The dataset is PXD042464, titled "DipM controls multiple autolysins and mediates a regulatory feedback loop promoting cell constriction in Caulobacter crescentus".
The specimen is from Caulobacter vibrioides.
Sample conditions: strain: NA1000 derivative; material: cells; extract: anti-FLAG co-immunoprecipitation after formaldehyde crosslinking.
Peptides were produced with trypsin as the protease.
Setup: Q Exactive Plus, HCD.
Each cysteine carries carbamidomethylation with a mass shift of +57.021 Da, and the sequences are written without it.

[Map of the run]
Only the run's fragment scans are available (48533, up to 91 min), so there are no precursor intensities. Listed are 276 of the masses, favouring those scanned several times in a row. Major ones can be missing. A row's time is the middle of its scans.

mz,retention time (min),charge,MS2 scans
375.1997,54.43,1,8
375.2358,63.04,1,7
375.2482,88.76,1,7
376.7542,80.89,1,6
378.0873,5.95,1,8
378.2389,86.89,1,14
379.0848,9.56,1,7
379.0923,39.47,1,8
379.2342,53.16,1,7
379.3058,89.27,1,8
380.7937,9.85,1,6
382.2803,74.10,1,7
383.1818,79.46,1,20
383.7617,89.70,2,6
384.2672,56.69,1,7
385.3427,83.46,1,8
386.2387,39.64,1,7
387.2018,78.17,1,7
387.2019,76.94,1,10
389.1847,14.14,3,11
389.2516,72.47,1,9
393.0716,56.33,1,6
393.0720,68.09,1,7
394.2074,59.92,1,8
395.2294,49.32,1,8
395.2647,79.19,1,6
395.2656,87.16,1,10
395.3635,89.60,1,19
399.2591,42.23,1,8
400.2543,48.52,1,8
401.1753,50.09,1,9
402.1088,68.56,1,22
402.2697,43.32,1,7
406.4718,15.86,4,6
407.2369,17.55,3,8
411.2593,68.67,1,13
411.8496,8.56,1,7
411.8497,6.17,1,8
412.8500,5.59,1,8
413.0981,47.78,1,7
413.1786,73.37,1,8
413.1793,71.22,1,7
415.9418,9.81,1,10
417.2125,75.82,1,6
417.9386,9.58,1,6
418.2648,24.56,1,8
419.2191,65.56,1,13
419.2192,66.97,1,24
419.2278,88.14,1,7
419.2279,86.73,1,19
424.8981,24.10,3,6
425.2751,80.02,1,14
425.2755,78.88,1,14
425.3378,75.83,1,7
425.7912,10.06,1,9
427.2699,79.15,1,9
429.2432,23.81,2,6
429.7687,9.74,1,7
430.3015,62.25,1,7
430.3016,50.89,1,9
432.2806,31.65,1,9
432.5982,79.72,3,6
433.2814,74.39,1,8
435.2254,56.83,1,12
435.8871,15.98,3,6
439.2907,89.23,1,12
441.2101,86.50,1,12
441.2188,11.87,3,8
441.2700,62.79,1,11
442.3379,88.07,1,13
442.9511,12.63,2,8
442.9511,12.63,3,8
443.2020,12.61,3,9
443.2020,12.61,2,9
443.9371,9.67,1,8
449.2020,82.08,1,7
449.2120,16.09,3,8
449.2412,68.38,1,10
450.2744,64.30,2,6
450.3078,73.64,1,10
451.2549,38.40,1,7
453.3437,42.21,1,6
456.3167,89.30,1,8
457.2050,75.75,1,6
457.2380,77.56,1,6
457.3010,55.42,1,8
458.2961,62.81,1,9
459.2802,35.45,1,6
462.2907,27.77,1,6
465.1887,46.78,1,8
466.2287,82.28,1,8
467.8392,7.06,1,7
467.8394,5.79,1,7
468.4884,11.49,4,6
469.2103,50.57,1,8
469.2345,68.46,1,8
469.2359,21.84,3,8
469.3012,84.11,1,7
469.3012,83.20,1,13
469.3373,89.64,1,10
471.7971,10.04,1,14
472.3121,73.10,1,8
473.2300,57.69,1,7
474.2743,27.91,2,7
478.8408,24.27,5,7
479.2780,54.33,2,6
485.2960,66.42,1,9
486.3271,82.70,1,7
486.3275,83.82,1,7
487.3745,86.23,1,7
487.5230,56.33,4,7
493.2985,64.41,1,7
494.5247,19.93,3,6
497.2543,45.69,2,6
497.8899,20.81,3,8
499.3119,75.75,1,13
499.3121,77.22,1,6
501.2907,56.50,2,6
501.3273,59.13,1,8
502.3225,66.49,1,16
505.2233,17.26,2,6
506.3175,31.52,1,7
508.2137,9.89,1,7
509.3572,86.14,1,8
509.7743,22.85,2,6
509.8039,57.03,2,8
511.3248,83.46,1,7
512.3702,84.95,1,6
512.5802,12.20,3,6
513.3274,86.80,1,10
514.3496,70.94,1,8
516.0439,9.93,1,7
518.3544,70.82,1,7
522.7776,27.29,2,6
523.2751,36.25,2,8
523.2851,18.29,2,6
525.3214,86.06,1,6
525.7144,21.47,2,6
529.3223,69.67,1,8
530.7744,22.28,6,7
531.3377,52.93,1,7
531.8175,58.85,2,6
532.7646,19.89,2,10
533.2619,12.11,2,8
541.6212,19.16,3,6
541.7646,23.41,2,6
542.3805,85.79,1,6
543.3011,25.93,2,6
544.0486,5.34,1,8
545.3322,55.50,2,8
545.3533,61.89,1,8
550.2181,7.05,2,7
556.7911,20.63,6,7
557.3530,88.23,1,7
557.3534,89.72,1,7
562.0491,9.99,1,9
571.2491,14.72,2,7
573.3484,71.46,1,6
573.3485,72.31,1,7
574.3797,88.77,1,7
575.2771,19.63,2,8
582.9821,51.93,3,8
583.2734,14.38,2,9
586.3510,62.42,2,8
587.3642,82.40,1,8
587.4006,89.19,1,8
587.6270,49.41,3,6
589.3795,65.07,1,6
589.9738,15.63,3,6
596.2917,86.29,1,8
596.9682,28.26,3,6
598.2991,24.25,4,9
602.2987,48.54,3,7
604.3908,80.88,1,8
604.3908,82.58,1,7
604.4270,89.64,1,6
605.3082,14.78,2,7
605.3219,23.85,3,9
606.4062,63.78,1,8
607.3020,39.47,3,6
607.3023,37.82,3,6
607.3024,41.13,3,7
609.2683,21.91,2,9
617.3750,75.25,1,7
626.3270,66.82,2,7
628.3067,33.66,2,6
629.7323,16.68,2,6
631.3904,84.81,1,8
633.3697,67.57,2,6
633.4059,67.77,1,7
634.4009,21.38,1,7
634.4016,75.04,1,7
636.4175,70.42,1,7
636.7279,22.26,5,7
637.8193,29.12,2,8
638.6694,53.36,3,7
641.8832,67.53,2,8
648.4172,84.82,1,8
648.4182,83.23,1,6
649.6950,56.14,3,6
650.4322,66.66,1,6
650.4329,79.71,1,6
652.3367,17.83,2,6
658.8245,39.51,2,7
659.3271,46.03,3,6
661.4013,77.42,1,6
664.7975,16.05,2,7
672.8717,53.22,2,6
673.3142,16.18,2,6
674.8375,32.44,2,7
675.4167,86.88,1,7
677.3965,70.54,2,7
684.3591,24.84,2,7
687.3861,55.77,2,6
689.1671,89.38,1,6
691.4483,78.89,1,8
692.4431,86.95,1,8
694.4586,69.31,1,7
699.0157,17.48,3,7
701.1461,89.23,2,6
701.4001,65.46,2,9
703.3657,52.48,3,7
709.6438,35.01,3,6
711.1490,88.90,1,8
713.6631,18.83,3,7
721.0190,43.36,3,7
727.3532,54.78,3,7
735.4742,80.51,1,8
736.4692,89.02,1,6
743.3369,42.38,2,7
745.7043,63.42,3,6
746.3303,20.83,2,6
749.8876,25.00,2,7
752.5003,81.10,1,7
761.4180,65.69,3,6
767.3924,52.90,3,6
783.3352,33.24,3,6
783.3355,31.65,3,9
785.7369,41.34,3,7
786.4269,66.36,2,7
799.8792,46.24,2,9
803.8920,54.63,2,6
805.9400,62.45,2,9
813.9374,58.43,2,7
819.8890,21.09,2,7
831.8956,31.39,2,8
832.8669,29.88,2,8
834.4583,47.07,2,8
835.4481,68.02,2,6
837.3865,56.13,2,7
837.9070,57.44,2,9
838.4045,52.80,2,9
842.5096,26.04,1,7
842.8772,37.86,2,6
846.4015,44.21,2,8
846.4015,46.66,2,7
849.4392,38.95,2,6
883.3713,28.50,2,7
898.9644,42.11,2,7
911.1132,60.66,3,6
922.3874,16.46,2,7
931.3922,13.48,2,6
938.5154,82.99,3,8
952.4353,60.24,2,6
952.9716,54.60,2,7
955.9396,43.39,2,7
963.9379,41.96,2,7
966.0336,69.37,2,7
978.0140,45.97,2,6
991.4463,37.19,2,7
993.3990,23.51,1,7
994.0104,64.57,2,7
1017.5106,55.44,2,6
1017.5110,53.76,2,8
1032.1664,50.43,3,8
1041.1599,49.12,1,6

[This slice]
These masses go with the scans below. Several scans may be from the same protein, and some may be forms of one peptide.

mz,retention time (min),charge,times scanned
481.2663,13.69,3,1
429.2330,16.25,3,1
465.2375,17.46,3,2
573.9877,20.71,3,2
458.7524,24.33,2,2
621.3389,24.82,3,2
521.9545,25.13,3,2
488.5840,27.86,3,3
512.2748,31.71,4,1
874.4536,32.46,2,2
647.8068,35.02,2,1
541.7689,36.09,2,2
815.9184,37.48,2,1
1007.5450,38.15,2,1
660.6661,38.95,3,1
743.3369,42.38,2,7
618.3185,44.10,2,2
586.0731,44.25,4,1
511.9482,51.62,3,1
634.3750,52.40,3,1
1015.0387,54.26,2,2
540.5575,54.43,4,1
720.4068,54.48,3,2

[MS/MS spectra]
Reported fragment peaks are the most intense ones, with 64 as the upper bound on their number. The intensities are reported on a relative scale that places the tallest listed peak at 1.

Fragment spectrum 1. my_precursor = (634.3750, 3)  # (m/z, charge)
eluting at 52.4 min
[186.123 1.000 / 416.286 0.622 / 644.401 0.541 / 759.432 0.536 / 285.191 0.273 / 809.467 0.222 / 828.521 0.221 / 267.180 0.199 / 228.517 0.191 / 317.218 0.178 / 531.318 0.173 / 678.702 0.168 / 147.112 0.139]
Possible sequences: {"GKVVGIEKDFAIIDVGLK": "99%"}
Peak identities:
mz,ion
147.112,y1
317.218,y3
416.286,y4
531.318,y5
644.401,y6
828.521,y8
759.432,y14^2
186.123,b2
285.191,b3
267.180,b3-18

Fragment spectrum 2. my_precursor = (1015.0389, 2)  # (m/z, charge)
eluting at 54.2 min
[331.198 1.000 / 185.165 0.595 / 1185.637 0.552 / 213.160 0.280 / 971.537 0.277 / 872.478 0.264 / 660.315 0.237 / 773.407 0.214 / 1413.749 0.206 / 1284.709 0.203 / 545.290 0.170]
Possible sequences: {"IVSTSQEVDVVVLDVDPSK": "99%"}
Peak identities:
mz,ion
331.198,y3
545.290,y5
660.315,y6
773.407,y7
872.478,y8
971.537,y9
1185.637,y11
1284.709,y12
1413.749,y13
213.160,b2
185.165,a2

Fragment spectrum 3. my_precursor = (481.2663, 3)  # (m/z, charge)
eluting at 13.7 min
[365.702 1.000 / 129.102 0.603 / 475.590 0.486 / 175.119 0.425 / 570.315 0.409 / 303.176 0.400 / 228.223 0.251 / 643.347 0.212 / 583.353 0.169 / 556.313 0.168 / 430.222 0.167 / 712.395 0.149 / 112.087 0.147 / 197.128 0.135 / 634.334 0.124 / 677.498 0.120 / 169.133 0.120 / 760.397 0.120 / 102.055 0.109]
Possible sequences: {"RAILEEARAEQR": "90%"}
Peak identities:
mz,ion
175.119,y1
303.176,y2
365.702,y6^2
430.222,y7^2
643.347,y11^2
583.353,b5
712.395,b6
570.315,b10^2
634.334,b11^2
475.590,prec-17^3
102.055,imm E
112.087,imm R-17

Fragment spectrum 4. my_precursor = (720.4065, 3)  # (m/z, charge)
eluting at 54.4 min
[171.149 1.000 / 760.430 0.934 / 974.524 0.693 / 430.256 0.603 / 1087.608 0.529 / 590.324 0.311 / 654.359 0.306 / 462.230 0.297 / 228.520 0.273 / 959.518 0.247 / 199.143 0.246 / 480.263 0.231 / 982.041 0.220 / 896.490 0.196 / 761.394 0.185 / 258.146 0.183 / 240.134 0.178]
Possible sequences: {"VVGIEKDFAIIDVGLKTEGR": "90%"}
Peak identities:
mz,ion
462.230,y4
590.324,y5
760.430,y7
430.256,y8^2
974.524,y9
1087.608,y10
654.359,y18^3
199.143,b2
959.518,b9
480.263,b9^2
171.149,a2
240.134,internal EK-18
258.146,internal EK

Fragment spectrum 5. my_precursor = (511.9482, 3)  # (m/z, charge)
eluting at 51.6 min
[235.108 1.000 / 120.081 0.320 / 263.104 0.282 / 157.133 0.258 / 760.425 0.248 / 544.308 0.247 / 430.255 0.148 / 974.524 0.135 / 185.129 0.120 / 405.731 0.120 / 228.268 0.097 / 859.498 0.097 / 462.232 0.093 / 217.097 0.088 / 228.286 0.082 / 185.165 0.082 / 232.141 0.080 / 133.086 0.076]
Relative to scan 4, this peptide measures about 625.37 Da lighter. Recurring here: that scan's y4, y7, y8^2 and y9.
Possible sequences: {"DFAIIDVGLKTEGR": "99%"}
Peak identities:
mz,ion
232.141,y2
462.232,y4
760.425,y7
859.498,y8
430.255,y8^2
974.524,y9
544.308,y10^2
263.104,b2
235.108,a2
157.133,internal AI-28
185.129,internal AI
120.081,imm F

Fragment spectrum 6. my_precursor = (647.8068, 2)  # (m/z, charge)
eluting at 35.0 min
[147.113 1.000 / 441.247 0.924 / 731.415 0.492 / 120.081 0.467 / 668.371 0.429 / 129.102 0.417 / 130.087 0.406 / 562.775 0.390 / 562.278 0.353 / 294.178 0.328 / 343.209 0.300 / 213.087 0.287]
Possible sequences: {"GGGPDDQGAVFFK": "90%"}
Peak identities:
mz,ion
147.113,y1
294.178,y2
441.247,y3
668.371,y6
562.278,y10^2
129.102,y1-18
130.087,y1-17
213.087,internal PD
120.081,imm F
562.775,y10^2 isotope

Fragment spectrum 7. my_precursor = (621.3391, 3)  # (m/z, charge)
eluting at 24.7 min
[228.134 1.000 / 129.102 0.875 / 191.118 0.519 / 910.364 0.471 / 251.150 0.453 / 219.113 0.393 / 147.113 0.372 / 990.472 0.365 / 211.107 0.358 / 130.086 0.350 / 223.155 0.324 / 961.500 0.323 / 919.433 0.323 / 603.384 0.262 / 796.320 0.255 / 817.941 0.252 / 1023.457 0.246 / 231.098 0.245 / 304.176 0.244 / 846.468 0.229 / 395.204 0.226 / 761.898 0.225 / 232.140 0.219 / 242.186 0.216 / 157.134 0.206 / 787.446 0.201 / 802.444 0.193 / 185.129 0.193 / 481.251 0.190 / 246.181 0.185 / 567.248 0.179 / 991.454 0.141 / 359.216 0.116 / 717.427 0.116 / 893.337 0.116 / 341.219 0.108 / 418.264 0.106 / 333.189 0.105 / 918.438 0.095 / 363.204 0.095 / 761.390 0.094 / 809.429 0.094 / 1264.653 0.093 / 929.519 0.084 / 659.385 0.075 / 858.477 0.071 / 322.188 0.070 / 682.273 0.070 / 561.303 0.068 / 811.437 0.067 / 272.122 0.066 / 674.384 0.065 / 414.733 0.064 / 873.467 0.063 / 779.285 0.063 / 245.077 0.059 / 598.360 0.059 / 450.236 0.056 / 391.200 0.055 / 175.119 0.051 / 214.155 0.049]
Possible sequences: {"VQLKEFGVDENGKATVK": "99%"}
Peak identities:
mz,ion
147.113,y1
246.181,y2
418.264,y4
603.384,y6
717.427,y7
359.216,y7^2
846.468,y8
961.500,y9
481.251,y9^2
1264.653,y12
817.941,y15^2
228.134,b2
341.219,b3
598.360,b5
802.444,b7
129.102,y1-18
130.086,y1-17
414.733,y8-18^2
809.429,y15-17^2
211.107,b2-17
272.122,internal GVD
Probable co-eluting peptide: AFLNNDGDYGR, 2+, precursor 621.28. Ions: y1 175.119, b2 219.113, y2 232.140, y3 395.204, y5 567.248, y7 796.320, y8 910.364

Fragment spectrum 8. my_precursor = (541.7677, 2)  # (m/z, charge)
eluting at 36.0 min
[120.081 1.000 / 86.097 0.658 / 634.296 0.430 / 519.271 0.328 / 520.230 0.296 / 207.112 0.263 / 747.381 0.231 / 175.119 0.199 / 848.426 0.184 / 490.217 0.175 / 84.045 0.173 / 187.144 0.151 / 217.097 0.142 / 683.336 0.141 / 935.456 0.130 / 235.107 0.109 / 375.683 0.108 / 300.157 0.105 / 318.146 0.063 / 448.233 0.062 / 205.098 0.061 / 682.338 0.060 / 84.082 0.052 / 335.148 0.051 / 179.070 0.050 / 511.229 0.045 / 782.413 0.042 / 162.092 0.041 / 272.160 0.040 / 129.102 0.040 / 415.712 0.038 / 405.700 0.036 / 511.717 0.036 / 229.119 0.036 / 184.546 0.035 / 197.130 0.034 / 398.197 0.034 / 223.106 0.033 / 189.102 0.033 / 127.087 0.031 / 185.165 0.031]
Possible sequences: {"FSTLDALCR": "99%"}
Peak identities:
mz,ion
175.119,y1
335.148,y2
448.233,y3
519.271,y4
634.296,y5
747.381,y6
848.426,y7
935.456,y8
235.107,b2
415.712,y7-18^2
217.097,b2-18
318.146,b3-18
207.112,a2
229.119,internal LD
300.157,internal LDA
86.097,imm L/I
120.081,imm F

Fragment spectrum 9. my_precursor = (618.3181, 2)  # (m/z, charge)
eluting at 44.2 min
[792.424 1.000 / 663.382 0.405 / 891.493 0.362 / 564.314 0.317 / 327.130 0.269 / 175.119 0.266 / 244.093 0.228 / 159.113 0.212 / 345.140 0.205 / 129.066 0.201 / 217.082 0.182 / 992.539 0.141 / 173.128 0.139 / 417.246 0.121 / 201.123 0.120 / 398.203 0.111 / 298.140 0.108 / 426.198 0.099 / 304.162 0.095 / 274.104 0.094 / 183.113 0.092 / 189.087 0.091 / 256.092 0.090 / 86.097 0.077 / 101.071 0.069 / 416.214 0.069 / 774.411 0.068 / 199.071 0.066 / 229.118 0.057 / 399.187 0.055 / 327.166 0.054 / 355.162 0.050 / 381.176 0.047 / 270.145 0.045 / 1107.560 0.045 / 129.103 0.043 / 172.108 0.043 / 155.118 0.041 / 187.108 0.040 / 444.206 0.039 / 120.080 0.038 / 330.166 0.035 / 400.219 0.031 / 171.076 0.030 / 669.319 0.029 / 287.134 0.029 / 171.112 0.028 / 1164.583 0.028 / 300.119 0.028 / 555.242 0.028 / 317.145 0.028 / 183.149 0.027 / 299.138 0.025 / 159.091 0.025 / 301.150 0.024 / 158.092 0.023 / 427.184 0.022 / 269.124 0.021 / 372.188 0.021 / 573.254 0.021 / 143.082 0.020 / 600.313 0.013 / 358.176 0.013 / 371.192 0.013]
Possible sequences: {"AGDTVEVFLER": "99%"}
Peak identities:
mz,ion
175.119,y1
304.162,y2
417.246,y3
564.314,y4
663.382,y5
792.424,y6
891.493,y7
992.539,y8
1107.560,y9
1164.583,y10
129.066,b2
244.093,b3
345.140,b4
444.206,b5
573.254,b6
158.092,y1-17
287.134,y2-17
400.219,y3-17
774.411,y6-18
327.130,b4-18
426.198,b5-18
555.242,b6-18
101.071,a2
317.145,a4
416.214,a5
173.128,internal TV-28
183.113,internal TV-18
189.087,internal DT-28
199.071,internal DT-18
201.123,internal TV
217.082,internal DT
229.118,internal VE
256.092,internal GDT-18
274.104,internal GDT
330.166,internal TVE
86.097,imm L/I
120.080,imm F

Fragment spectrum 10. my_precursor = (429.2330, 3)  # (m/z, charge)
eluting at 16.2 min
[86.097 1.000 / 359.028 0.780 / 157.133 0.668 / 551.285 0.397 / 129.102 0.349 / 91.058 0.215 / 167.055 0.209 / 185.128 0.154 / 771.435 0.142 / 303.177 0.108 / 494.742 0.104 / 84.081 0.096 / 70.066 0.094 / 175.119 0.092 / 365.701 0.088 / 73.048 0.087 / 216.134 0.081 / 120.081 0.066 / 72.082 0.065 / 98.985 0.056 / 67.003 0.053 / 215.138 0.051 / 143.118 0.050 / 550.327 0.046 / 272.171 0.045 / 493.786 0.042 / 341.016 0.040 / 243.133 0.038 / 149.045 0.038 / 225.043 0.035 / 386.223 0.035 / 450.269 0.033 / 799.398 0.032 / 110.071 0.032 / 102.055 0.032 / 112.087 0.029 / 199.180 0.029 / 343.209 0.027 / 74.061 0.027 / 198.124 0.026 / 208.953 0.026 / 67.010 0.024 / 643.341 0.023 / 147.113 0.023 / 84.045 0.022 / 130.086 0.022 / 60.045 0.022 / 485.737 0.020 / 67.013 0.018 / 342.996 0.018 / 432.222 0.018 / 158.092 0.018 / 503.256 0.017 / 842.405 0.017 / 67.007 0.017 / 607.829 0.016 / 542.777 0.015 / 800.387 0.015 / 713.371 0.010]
Compared with scan 3, the neutral mass is about 156.10 Da lighter. Shared peaks include scan 3's y1, y2 and y6^2.
Possible sequences: {"AILEEARAEQR": "99%"}
Peak identities:
mz,ion
175.119,y1
303.177,y2
432.222,y3
503.256,y4
365.701,y6^2
494.742,y8^2
551.285,y9^2
607.829,y10^2
185.128,b2
158.092,y1-17
713.371,y6-17
842.405,y7-17
485.737,y8-18^2
542.777,y9-17^2
157.133,a2
215.138,internal LE-28
243.133,internal LE
84.045,imm E-18
86.097,imm L/I
102.055,imm E
112.087,imm R-17

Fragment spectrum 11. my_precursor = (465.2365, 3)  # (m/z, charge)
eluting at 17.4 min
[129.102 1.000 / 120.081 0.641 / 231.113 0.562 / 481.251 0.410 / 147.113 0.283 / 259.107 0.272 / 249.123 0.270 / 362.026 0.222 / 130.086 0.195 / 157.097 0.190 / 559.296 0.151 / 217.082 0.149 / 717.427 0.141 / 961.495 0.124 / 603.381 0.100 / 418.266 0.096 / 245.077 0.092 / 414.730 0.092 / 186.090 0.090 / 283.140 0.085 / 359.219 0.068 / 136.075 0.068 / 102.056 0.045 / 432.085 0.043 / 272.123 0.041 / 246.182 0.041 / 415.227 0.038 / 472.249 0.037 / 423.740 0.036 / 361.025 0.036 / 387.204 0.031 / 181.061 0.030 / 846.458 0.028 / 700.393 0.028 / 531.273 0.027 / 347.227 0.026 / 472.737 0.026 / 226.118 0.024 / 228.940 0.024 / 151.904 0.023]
Relative to scan 7, the neutral mass is about 468.31 Da lighter. Shared peaks include scan 7's y1, y2, y4, y6, y7, y7^2, y9 and y9^2.
Possible sequences: {"EFGVDENGKATVK": "99%"}
Peak identities:
mz,ion
147.113,y1
246.182,y2
347.227,y3
418.266,y4
603.381,y6
717.427,y7
359.219,y7^2
423.740,y8^2
961.495,y9
481.251,y9^2
559.296,y11^2
129.102,y1-18
130.086,y1-17
700.393,y7-17
414.730,y8-18^2
415.227,y8-17^2
472.249,y9-18^2
472.737,y9-17^2
259.107,b2-18
102.056,a1
249.123,a2
157.097,internal GV
217.082,internal DE-28
245.077,internal DE
272.123,internal GVD
120.081,imm F

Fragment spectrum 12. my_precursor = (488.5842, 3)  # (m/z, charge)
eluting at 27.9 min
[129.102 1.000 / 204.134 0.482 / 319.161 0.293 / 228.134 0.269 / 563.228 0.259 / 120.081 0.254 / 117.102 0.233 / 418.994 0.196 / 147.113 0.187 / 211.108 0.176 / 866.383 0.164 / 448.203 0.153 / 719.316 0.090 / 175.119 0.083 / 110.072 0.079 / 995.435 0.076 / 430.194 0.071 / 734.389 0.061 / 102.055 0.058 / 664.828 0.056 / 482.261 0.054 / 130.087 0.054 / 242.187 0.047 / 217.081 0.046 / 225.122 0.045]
Compared with scan 7, this peptide measures about 398.26 Da lighter. Shared peaks include that scan's b2 and y1. Moved by the same mass: scan 7's y7 to 319.161 (y3 here), y8 to 448.203 (y4 here), y9 to 563.228 (y5 here), y12 to 866.383 (y8 here).
Possible sequences: {"VQLKEFGVDEN[Deamidated]GK": "99%"}
Peak identities:
mz,ion
147.113,y1
204.134,y2
319.161,y3
448.203,y4
563.228,y5
719.316,y7
866.383,y8
995.435,y9
228.134,b2
129.102,y1-18
130.087,y1-17
430.194,y4-18
211.108,b2-17
242.187,internal LK
102.055,imm E
120.081,imm F

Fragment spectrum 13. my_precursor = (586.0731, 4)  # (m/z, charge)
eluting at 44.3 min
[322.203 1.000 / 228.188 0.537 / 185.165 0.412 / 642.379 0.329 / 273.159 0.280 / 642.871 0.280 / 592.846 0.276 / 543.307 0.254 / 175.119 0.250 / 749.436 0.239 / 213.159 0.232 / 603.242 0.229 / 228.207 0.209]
Possible sequences: {"IVSTSQEVDVVVLDVDPSKRR": "90%"}
Peak identities:
mz,ion
175.119,y1
322.203,y5^2
543.307,y9^2
592.846,y10^2
642.379,y11^2
749.436,y13^2
213.159,b2
185.165,a2

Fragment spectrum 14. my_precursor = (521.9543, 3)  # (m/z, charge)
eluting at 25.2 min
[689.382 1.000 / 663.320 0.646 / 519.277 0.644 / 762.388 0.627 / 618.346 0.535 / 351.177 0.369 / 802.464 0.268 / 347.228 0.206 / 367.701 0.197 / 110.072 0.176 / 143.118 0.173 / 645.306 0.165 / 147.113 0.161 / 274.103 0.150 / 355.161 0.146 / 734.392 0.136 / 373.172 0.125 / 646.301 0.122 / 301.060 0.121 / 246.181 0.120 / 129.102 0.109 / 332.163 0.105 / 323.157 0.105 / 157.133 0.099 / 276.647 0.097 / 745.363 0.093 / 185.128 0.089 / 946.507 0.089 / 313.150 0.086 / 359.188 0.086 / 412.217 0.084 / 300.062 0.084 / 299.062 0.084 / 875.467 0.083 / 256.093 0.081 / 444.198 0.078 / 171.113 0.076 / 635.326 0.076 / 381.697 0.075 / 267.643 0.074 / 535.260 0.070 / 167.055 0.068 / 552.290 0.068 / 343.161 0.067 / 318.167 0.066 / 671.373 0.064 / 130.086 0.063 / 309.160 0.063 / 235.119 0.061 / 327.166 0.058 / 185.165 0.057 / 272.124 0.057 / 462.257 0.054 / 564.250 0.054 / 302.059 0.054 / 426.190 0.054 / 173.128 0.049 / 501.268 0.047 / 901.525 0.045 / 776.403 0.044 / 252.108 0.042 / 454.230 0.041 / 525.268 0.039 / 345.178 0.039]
Possible sequences: {"VNHPSQVLAVGDTVK": "99%"}
Peak identities:
mz,ion
147.113,y1
246.181,y2
347.228,y3
462.257,y4
519.277,y5
618.346,y6
689.382,y7
802.464,y8
901.525,y9
351.177,b3
535.260,b5
663.320,b6
332.163,b6^2
762.388,b7
381.697,b7^2
875.467,b8
946.507,b9
129.102,y1-18
130.086,y1-17
501.268,y5-18
671.373,y7-18
645.306,b6-18
323.157,b6-18^2
745.363,b7-17
635.326,a6
734.392,a7
143.118,internal AV-28
157.133,internal LA-28
171.113,internal AV
185.128,internal LA
235.119,internal HP
252.108,internal NH
256.093,internal GDT-18
272.124,internal VGD
274.103,internal GDT
313.150,internal PSQ
343.161,internal AVGD
373.172,internal VGDT
412.217,internal PSQV
110.072,imm H

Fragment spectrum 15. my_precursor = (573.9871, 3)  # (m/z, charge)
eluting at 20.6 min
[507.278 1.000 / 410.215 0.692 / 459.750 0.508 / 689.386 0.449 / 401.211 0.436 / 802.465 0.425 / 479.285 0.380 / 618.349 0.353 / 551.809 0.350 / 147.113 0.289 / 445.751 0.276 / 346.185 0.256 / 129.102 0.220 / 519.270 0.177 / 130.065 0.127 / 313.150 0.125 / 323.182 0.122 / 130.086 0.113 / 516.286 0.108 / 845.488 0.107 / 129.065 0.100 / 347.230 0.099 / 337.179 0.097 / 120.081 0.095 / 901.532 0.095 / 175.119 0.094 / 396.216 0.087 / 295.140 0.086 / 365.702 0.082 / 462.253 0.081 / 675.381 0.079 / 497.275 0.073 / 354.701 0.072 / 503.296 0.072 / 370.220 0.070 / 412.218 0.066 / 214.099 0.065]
Against scan 14, this peptide measures about 156.10 Da heavier. The peaks in common include that scan's y1, y3, y4, y5, y6, y7, y8 and y9. Shifted by that mass, divided by the ion's charge: that scan's b3 to 507.278 (b4 here), b6^2 to 410.215 (b7^2 here), b7^2 to 459.750 (b8^2 here).
Possible sequences: {"RVNHPSQVLAVGDTVK": "99%"}
Peak identities:
mz,ion
147.113,y1
347.230,y3
462.253,y4
519.270,y5
618.349,y6
689.386,y7
802.465,y8
901.532,y9
370.220,b3
507.278,b4
346.185,b6^2
410.215,b7^2
459.750,b8^2
516.286,b9^2
551.809,b10^2
129.102,y1-18
130.086,y1-17
120.081,b2-17^2
337.179,b6-18^2
401.211,b7-18^2
479.285,a4
295.140,internal PSQ-18
313.150,internal PSQ
412.218,internal PSQV

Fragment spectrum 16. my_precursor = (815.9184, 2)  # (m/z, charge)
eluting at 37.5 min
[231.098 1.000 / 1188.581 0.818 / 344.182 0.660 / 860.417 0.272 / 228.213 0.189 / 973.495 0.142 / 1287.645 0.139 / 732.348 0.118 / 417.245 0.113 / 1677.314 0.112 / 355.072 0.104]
Possible sequences: {"TELVSQLQEGEIRE": "99%"}
Peak identities:
mz,ion
417.245,y3
732.348,y6
860.417,y7
973.495,y8
1188.581,y10
1287.645,y11
231.098,b2
344.182,b3

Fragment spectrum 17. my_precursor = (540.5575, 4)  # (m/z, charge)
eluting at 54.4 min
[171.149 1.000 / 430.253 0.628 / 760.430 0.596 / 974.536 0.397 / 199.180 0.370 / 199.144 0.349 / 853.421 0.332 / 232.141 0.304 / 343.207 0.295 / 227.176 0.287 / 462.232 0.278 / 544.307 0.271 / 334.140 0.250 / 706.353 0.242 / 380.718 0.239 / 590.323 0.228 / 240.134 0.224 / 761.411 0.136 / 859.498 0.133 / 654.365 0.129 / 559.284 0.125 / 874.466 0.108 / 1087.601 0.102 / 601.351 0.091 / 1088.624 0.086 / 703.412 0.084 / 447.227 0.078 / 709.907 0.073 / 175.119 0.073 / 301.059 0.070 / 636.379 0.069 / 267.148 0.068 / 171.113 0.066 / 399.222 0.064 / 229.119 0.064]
The same neutral mass as scan 4, in a different charge state and at about the same time. The peaks in common include that scan's b2, y4, y5, y7, y8^2, y9, y10 and y18^3.
Possible sequences: {"VVGIEKDFAIIDVGLKTEGR": "99%"}
Peak identities:
mz,ion
175.119,y1
232.141,y2
462.232,y4
590.323,y5
703.412,y6
760.430,y7
380.718,y7^2
859.498,y8
430.253,y8^2
974.536,y9
1087.601,y10
544.307,y10^2
636.379,y12^2
709.907,y13^2
654.365,y18^3
199.144,b2
343.207,y6-18^2
171.149,a2
171.113,internal GI
199.180,internal II-28
227.176,internal II
229.119,internal ID
334.140,internal DFA
399.222,internal VGIE

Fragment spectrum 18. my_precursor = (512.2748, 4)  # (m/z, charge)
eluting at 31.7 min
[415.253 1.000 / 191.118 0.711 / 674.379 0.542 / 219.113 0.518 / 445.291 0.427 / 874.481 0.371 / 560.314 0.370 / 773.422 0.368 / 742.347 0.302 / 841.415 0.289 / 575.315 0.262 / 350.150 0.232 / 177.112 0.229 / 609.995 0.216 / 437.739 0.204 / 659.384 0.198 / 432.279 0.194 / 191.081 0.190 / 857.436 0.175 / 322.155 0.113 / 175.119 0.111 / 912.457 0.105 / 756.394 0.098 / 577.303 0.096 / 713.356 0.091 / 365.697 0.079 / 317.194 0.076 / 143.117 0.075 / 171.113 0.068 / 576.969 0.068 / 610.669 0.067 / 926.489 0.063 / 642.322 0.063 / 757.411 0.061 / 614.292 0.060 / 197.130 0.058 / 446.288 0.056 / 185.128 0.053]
Possible sequences: {"FAVGDRVDAQITNVDKAAR": "99%"}
Peak identities:
mz,ion
175.119,y1
317.194,y3
445.291,y4
560.314,y5
659.384,y6
773.422,y7
874.481,y8
437.739,y8^2
576.969,y16^3
609.995,y17^3
219.113,b2
577.303,b16^3
756.394,y7-17
857.436,y8-17
191.118,a2
143.117,internal AV-28
171.113,internal AV

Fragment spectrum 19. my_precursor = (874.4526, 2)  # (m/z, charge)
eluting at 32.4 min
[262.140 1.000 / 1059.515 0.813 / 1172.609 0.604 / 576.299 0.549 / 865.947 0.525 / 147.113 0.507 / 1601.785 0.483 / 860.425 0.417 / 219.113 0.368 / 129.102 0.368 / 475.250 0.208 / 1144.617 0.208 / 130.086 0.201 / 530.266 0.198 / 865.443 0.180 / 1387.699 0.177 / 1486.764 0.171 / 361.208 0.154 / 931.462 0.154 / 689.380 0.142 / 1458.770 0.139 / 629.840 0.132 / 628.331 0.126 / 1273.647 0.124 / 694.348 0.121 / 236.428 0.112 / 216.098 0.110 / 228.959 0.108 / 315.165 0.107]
Against scan 18, the neutral mass is about 298.18 Da lighter. Shared peaks include scan 18's b2. Moved by the same mass: scan 18's y4 to 147.113 (y1 here), y5 to 262.140 (y2 here), y6 to 361.208 (y3 here), y7 to 475.250 (y4 here), y8 to 576.299 (y5 here).
Possible sequences: {"FAVGDRVDAQITNVDK": "99%"}
Peak identities:
mz,ion
147.113,y1
262.140,y2
361.208,y3
475.250,y4
576.299,y5
689.380,y6
629.840,y11^2
219.113,b2
860.425,b8
931.462,b9
1059.515,b10
530.266,b10^2
1172.609,b11
1273.647,b12
1387.699,b13
694.348,b13^2
1486.764,b14
1601.785,b15
129.102,y1-18
130.086,y1-17
1144.617,a11
1458.770,a14
865.443,prec-18^2
865.947,prec-17^2
216.098,internal TN
315.165,internal TNV

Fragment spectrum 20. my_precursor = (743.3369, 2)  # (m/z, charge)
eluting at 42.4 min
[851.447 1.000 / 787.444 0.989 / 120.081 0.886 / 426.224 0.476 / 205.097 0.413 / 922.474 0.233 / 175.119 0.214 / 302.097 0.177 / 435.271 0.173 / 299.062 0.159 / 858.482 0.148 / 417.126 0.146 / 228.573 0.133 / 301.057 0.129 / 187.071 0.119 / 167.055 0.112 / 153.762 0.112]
Possible sequences: {"FGEDDAPM[Oxidation]TAFIR": "90%"}
Peak identities:
mz,ion
175.119,y1
435.271,y3
851.447,y7
426.224,y7^2
922.474,y8
205.097,b2
787.444,y7-64
858.482,y8-64
187.071,internal GE
302.097,internal GED
417.126,internal GEDD
120.081,imm F

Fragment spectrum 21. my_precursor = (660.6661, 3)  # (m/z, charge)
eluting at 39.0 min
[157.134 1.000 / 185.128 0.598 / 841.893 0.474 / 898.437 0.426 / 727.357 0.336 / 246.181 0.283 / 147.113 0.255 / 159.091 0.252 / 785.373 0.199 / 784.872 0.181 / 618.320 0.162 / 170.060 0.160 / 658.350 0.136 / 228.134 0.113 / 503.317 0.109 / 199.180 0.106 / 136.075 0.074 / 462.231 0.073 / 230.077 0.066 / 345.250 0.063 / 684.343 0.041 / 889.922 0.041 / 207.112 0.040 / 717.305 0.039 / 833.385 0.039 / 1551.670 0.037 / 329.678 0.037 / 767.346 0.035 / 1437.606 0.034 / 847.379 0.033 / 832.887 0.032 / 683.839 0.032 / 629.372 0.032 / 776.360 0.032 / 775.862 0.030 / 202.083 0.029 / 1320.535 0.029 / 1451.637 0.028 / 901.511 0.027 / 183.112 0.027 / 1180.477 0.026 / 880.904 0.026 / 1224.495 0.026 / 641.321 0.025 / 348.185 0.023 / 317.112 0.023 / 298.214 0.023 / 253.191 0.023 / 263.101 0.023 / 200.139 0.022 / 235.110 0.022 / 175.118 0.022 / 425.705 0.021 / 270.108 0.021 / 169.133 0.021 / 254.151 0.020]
Possible sequences: {"ALLNDSMGGRDFAEGTVVK": "99%"}
Peak identities:
mz,ion
147.113,y1
246.181,y2
345.250,y3
503.317,y5
618.320,y12^2
683.839,y13^2
727.357,y14^2
784.872,y15^2
841.893,y16^2
898.437,y17^2
185.128,b2
298.214,b3
775.862,y15-18^2
776.360,y15-17^2
832.887,y16-18^2
833.385,y16-17^2
889.922,y17-17^2
157.134,a2
200.139,internal LN-28
202.083,internal ND-28
228.134,internal LN
230.077,internal ND
263.101,internal DF
684.343,y13^2 isotope
785.373,y15^2 isotope

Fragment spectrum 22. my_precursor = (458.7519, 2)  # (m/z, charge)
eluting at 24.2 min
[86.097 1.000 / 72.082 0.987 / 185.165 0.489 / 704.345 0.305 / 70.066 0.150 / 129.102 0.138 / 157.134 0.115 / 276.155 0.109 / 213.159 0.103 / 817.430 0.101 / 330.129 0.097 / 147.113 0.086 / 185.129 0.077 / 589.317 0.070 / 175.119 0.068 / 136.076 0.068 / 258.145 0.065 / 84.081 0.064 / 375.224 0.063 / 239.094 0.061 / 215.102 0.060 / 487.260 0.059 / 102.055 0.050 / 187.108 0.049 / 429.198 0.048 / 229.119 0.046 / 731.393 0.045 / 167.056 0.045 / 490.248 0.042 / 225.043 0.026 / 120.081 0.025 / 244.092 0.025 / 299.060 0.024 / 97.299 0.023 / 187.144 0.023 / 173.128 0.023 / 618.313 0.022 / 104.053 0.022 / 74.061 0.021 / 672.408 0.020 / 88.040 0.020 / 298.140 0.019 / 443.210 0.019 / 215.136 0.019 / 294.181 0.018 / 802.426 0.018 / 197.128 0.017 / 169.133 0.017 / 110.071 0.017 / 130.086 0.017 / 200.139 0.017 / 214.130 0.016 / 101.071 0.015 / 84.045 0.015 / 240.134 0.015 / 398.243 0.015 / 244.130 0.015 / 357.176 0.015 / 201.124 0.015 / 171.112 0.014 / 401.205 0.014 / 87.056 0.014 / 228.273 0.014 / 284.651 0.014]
Possible sequences: {"VLDVDVEK": "99%"}
Peak identities:
mz,ion
147.113,y1
276.155,y2
375.224,y3
490.248,y4
589.317,y5
704.345,y6
817.430,y7
213.159,b2
129.102,y1-18
130.086,y1-17
258.145,y2-18
185.165,a2
187.108,internal DV-28
201.124,internal LD-28
215.102,internal DV
229.119,internal LD
330.129,internal DVD
429.198,internal DVDV
443.210,internal LDVD
72.082,imm V
84.045,imm E-18
84.081,imm K-17
86.097,imm L/I
88.040,imm D
102.055,imm E

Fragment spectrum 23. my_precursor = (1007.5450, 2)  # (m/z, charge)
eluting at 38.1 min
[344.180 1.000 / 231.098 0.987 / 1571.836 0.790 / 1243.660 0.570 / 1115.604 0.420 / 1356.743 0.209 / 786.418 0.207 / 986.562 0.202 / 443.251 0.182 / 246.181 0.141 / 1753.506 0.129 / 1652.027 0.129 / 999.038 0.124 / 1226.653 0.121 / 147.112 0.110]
Compared with scan 16, this peptide measures about 383.25 Da heavier. The peaks in common include scan 16's b2 and b3. Moved by the same mass: scan 16's y6 to 1115.604 (y10 here), y7 to 1243.660 (y11 here), y8 to 1356.743 (y12 here), y10 to 1571.836 (y14 here).
Possible sequences: {"TELVSQLQEGEIREGVVK": "99%"}
Peak identities:
mz,ion
147.112,y1
246.181,y2
986.562,y9
1115.604,y10
1243.660,y11
1356.743,y12
1571.836,y14
786.418,y14^2
231.098,b2
344.180,b3
443.251,b4
999.038,prec-17^2

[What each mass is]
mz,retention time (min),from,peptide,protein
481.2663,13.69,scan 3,RAILEEARAEQR,30S ribosomal protein S1 (A0A0H3CCW5)
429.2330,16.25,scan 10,AILEEARAEQR,30S ribosomal protein S1 (A0A0H3CCW5)
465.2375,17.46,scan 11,EFGVDENGKATVK,30S ribosomal protein S1 (A0A0H3CCW5)
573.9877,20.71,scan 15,RVNHPSQVLAVGDTVK,30S ribosomal protein S1 (A0A0H3CCW5)
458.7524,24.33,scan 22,VLDVDVEK,30S ribosomal protein S1 (A0A0H3CCW5)
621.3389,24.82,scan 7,VQLKEFGVDENGKATVK,30S ribosomal protein S1 (A0A0H3CCW5)
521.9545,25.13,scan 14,VNHPSQVLAVGDTVK,30S ribosomal protein S1 (A0A0H3CCW5)
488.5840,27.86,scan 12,VQLKEFGVDEN[Deamidated]GK,30S ribosomal protein S1 (A0A0H3CCW5)
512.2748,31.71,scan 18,FAVGDRVDAQITNVDKAAR,30S ribosomal protein S1 (A0A0H3CCW5)
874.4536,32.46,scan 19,FAVGDRVDAQITNVDK,30S ribosomal protein S1 (A0A0H3CCW5)
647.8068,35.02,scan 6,GGGPDDQGAVFFK,DUF2125 domain-containing protein (A0A0H3CBR5)
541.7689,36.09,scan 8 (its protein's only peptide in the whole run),FSTLDALCR,Cro/CI-family transcriptional regulator (A0A0H3C636) (rests on one peptide)
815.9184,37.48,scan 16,TELVSQLQEGEIRE,30S ribosomal protein S1 (A0A0H3CCW5)
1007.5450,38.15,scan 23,TELVSQLQEGEIREGVVK,30S ribosomal protein S1 (A0A0H3CCW5)
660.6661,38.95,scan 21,ALLNDSMGGRDFAEGTVVK,30S ribosomal protein S1 (A0A0H3CCW5)
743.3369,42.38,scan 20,FGEDDAPM[Oxidation]TAFIR,30S ribosomal protein S1 (A0A0H3CCW5)
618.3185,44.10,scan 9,AGDTVEVFLER,30S ribosomal protein S1 (A0A0H3CCW5)
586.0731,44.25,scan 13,IVSTSQEVDVVVLDVDPSKRR,30S ribosomal protein S1 (A0A0H3CCW5)
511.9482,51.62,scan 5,DFAIIDVGLKTEGR,30S ribosomal protein S1 (A0A0H3CCW5)
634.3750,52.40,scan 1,GKVVGIEKDFAIIDVGLK,30S ribosomal protein S1 (A0A0H3CCW5)
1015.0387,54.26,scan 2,IVSTSQEVDVVVLDVDPSK,30S ribosomal protein S1 (A0A0H3CCW5)
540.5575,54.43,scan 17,VVGIEKDFAIIDVGLKTEGR,30S ribosomal protein S1 (A0A0H3CCW5)
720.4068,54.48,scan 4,VVGIEKDFAIIDVGLKTEGR,30S ribosomal protein S1 (A0A0H3CCW5)

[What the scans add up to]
- Scans 1, 2, 3, 4, 5, 7, 9, 10, 11, 12, 13, 14, 15, 16, 17, 18, 19, 20, 21, 22 and 23: 20 peptides of 30S ribosomal protein S1 (CCNA_03702, A0A0H3CCW5). These scans cover residues 16-84, 181-210, 237-252, 331-351, 429-436, 478-490 and 506-524 of its 569 residues.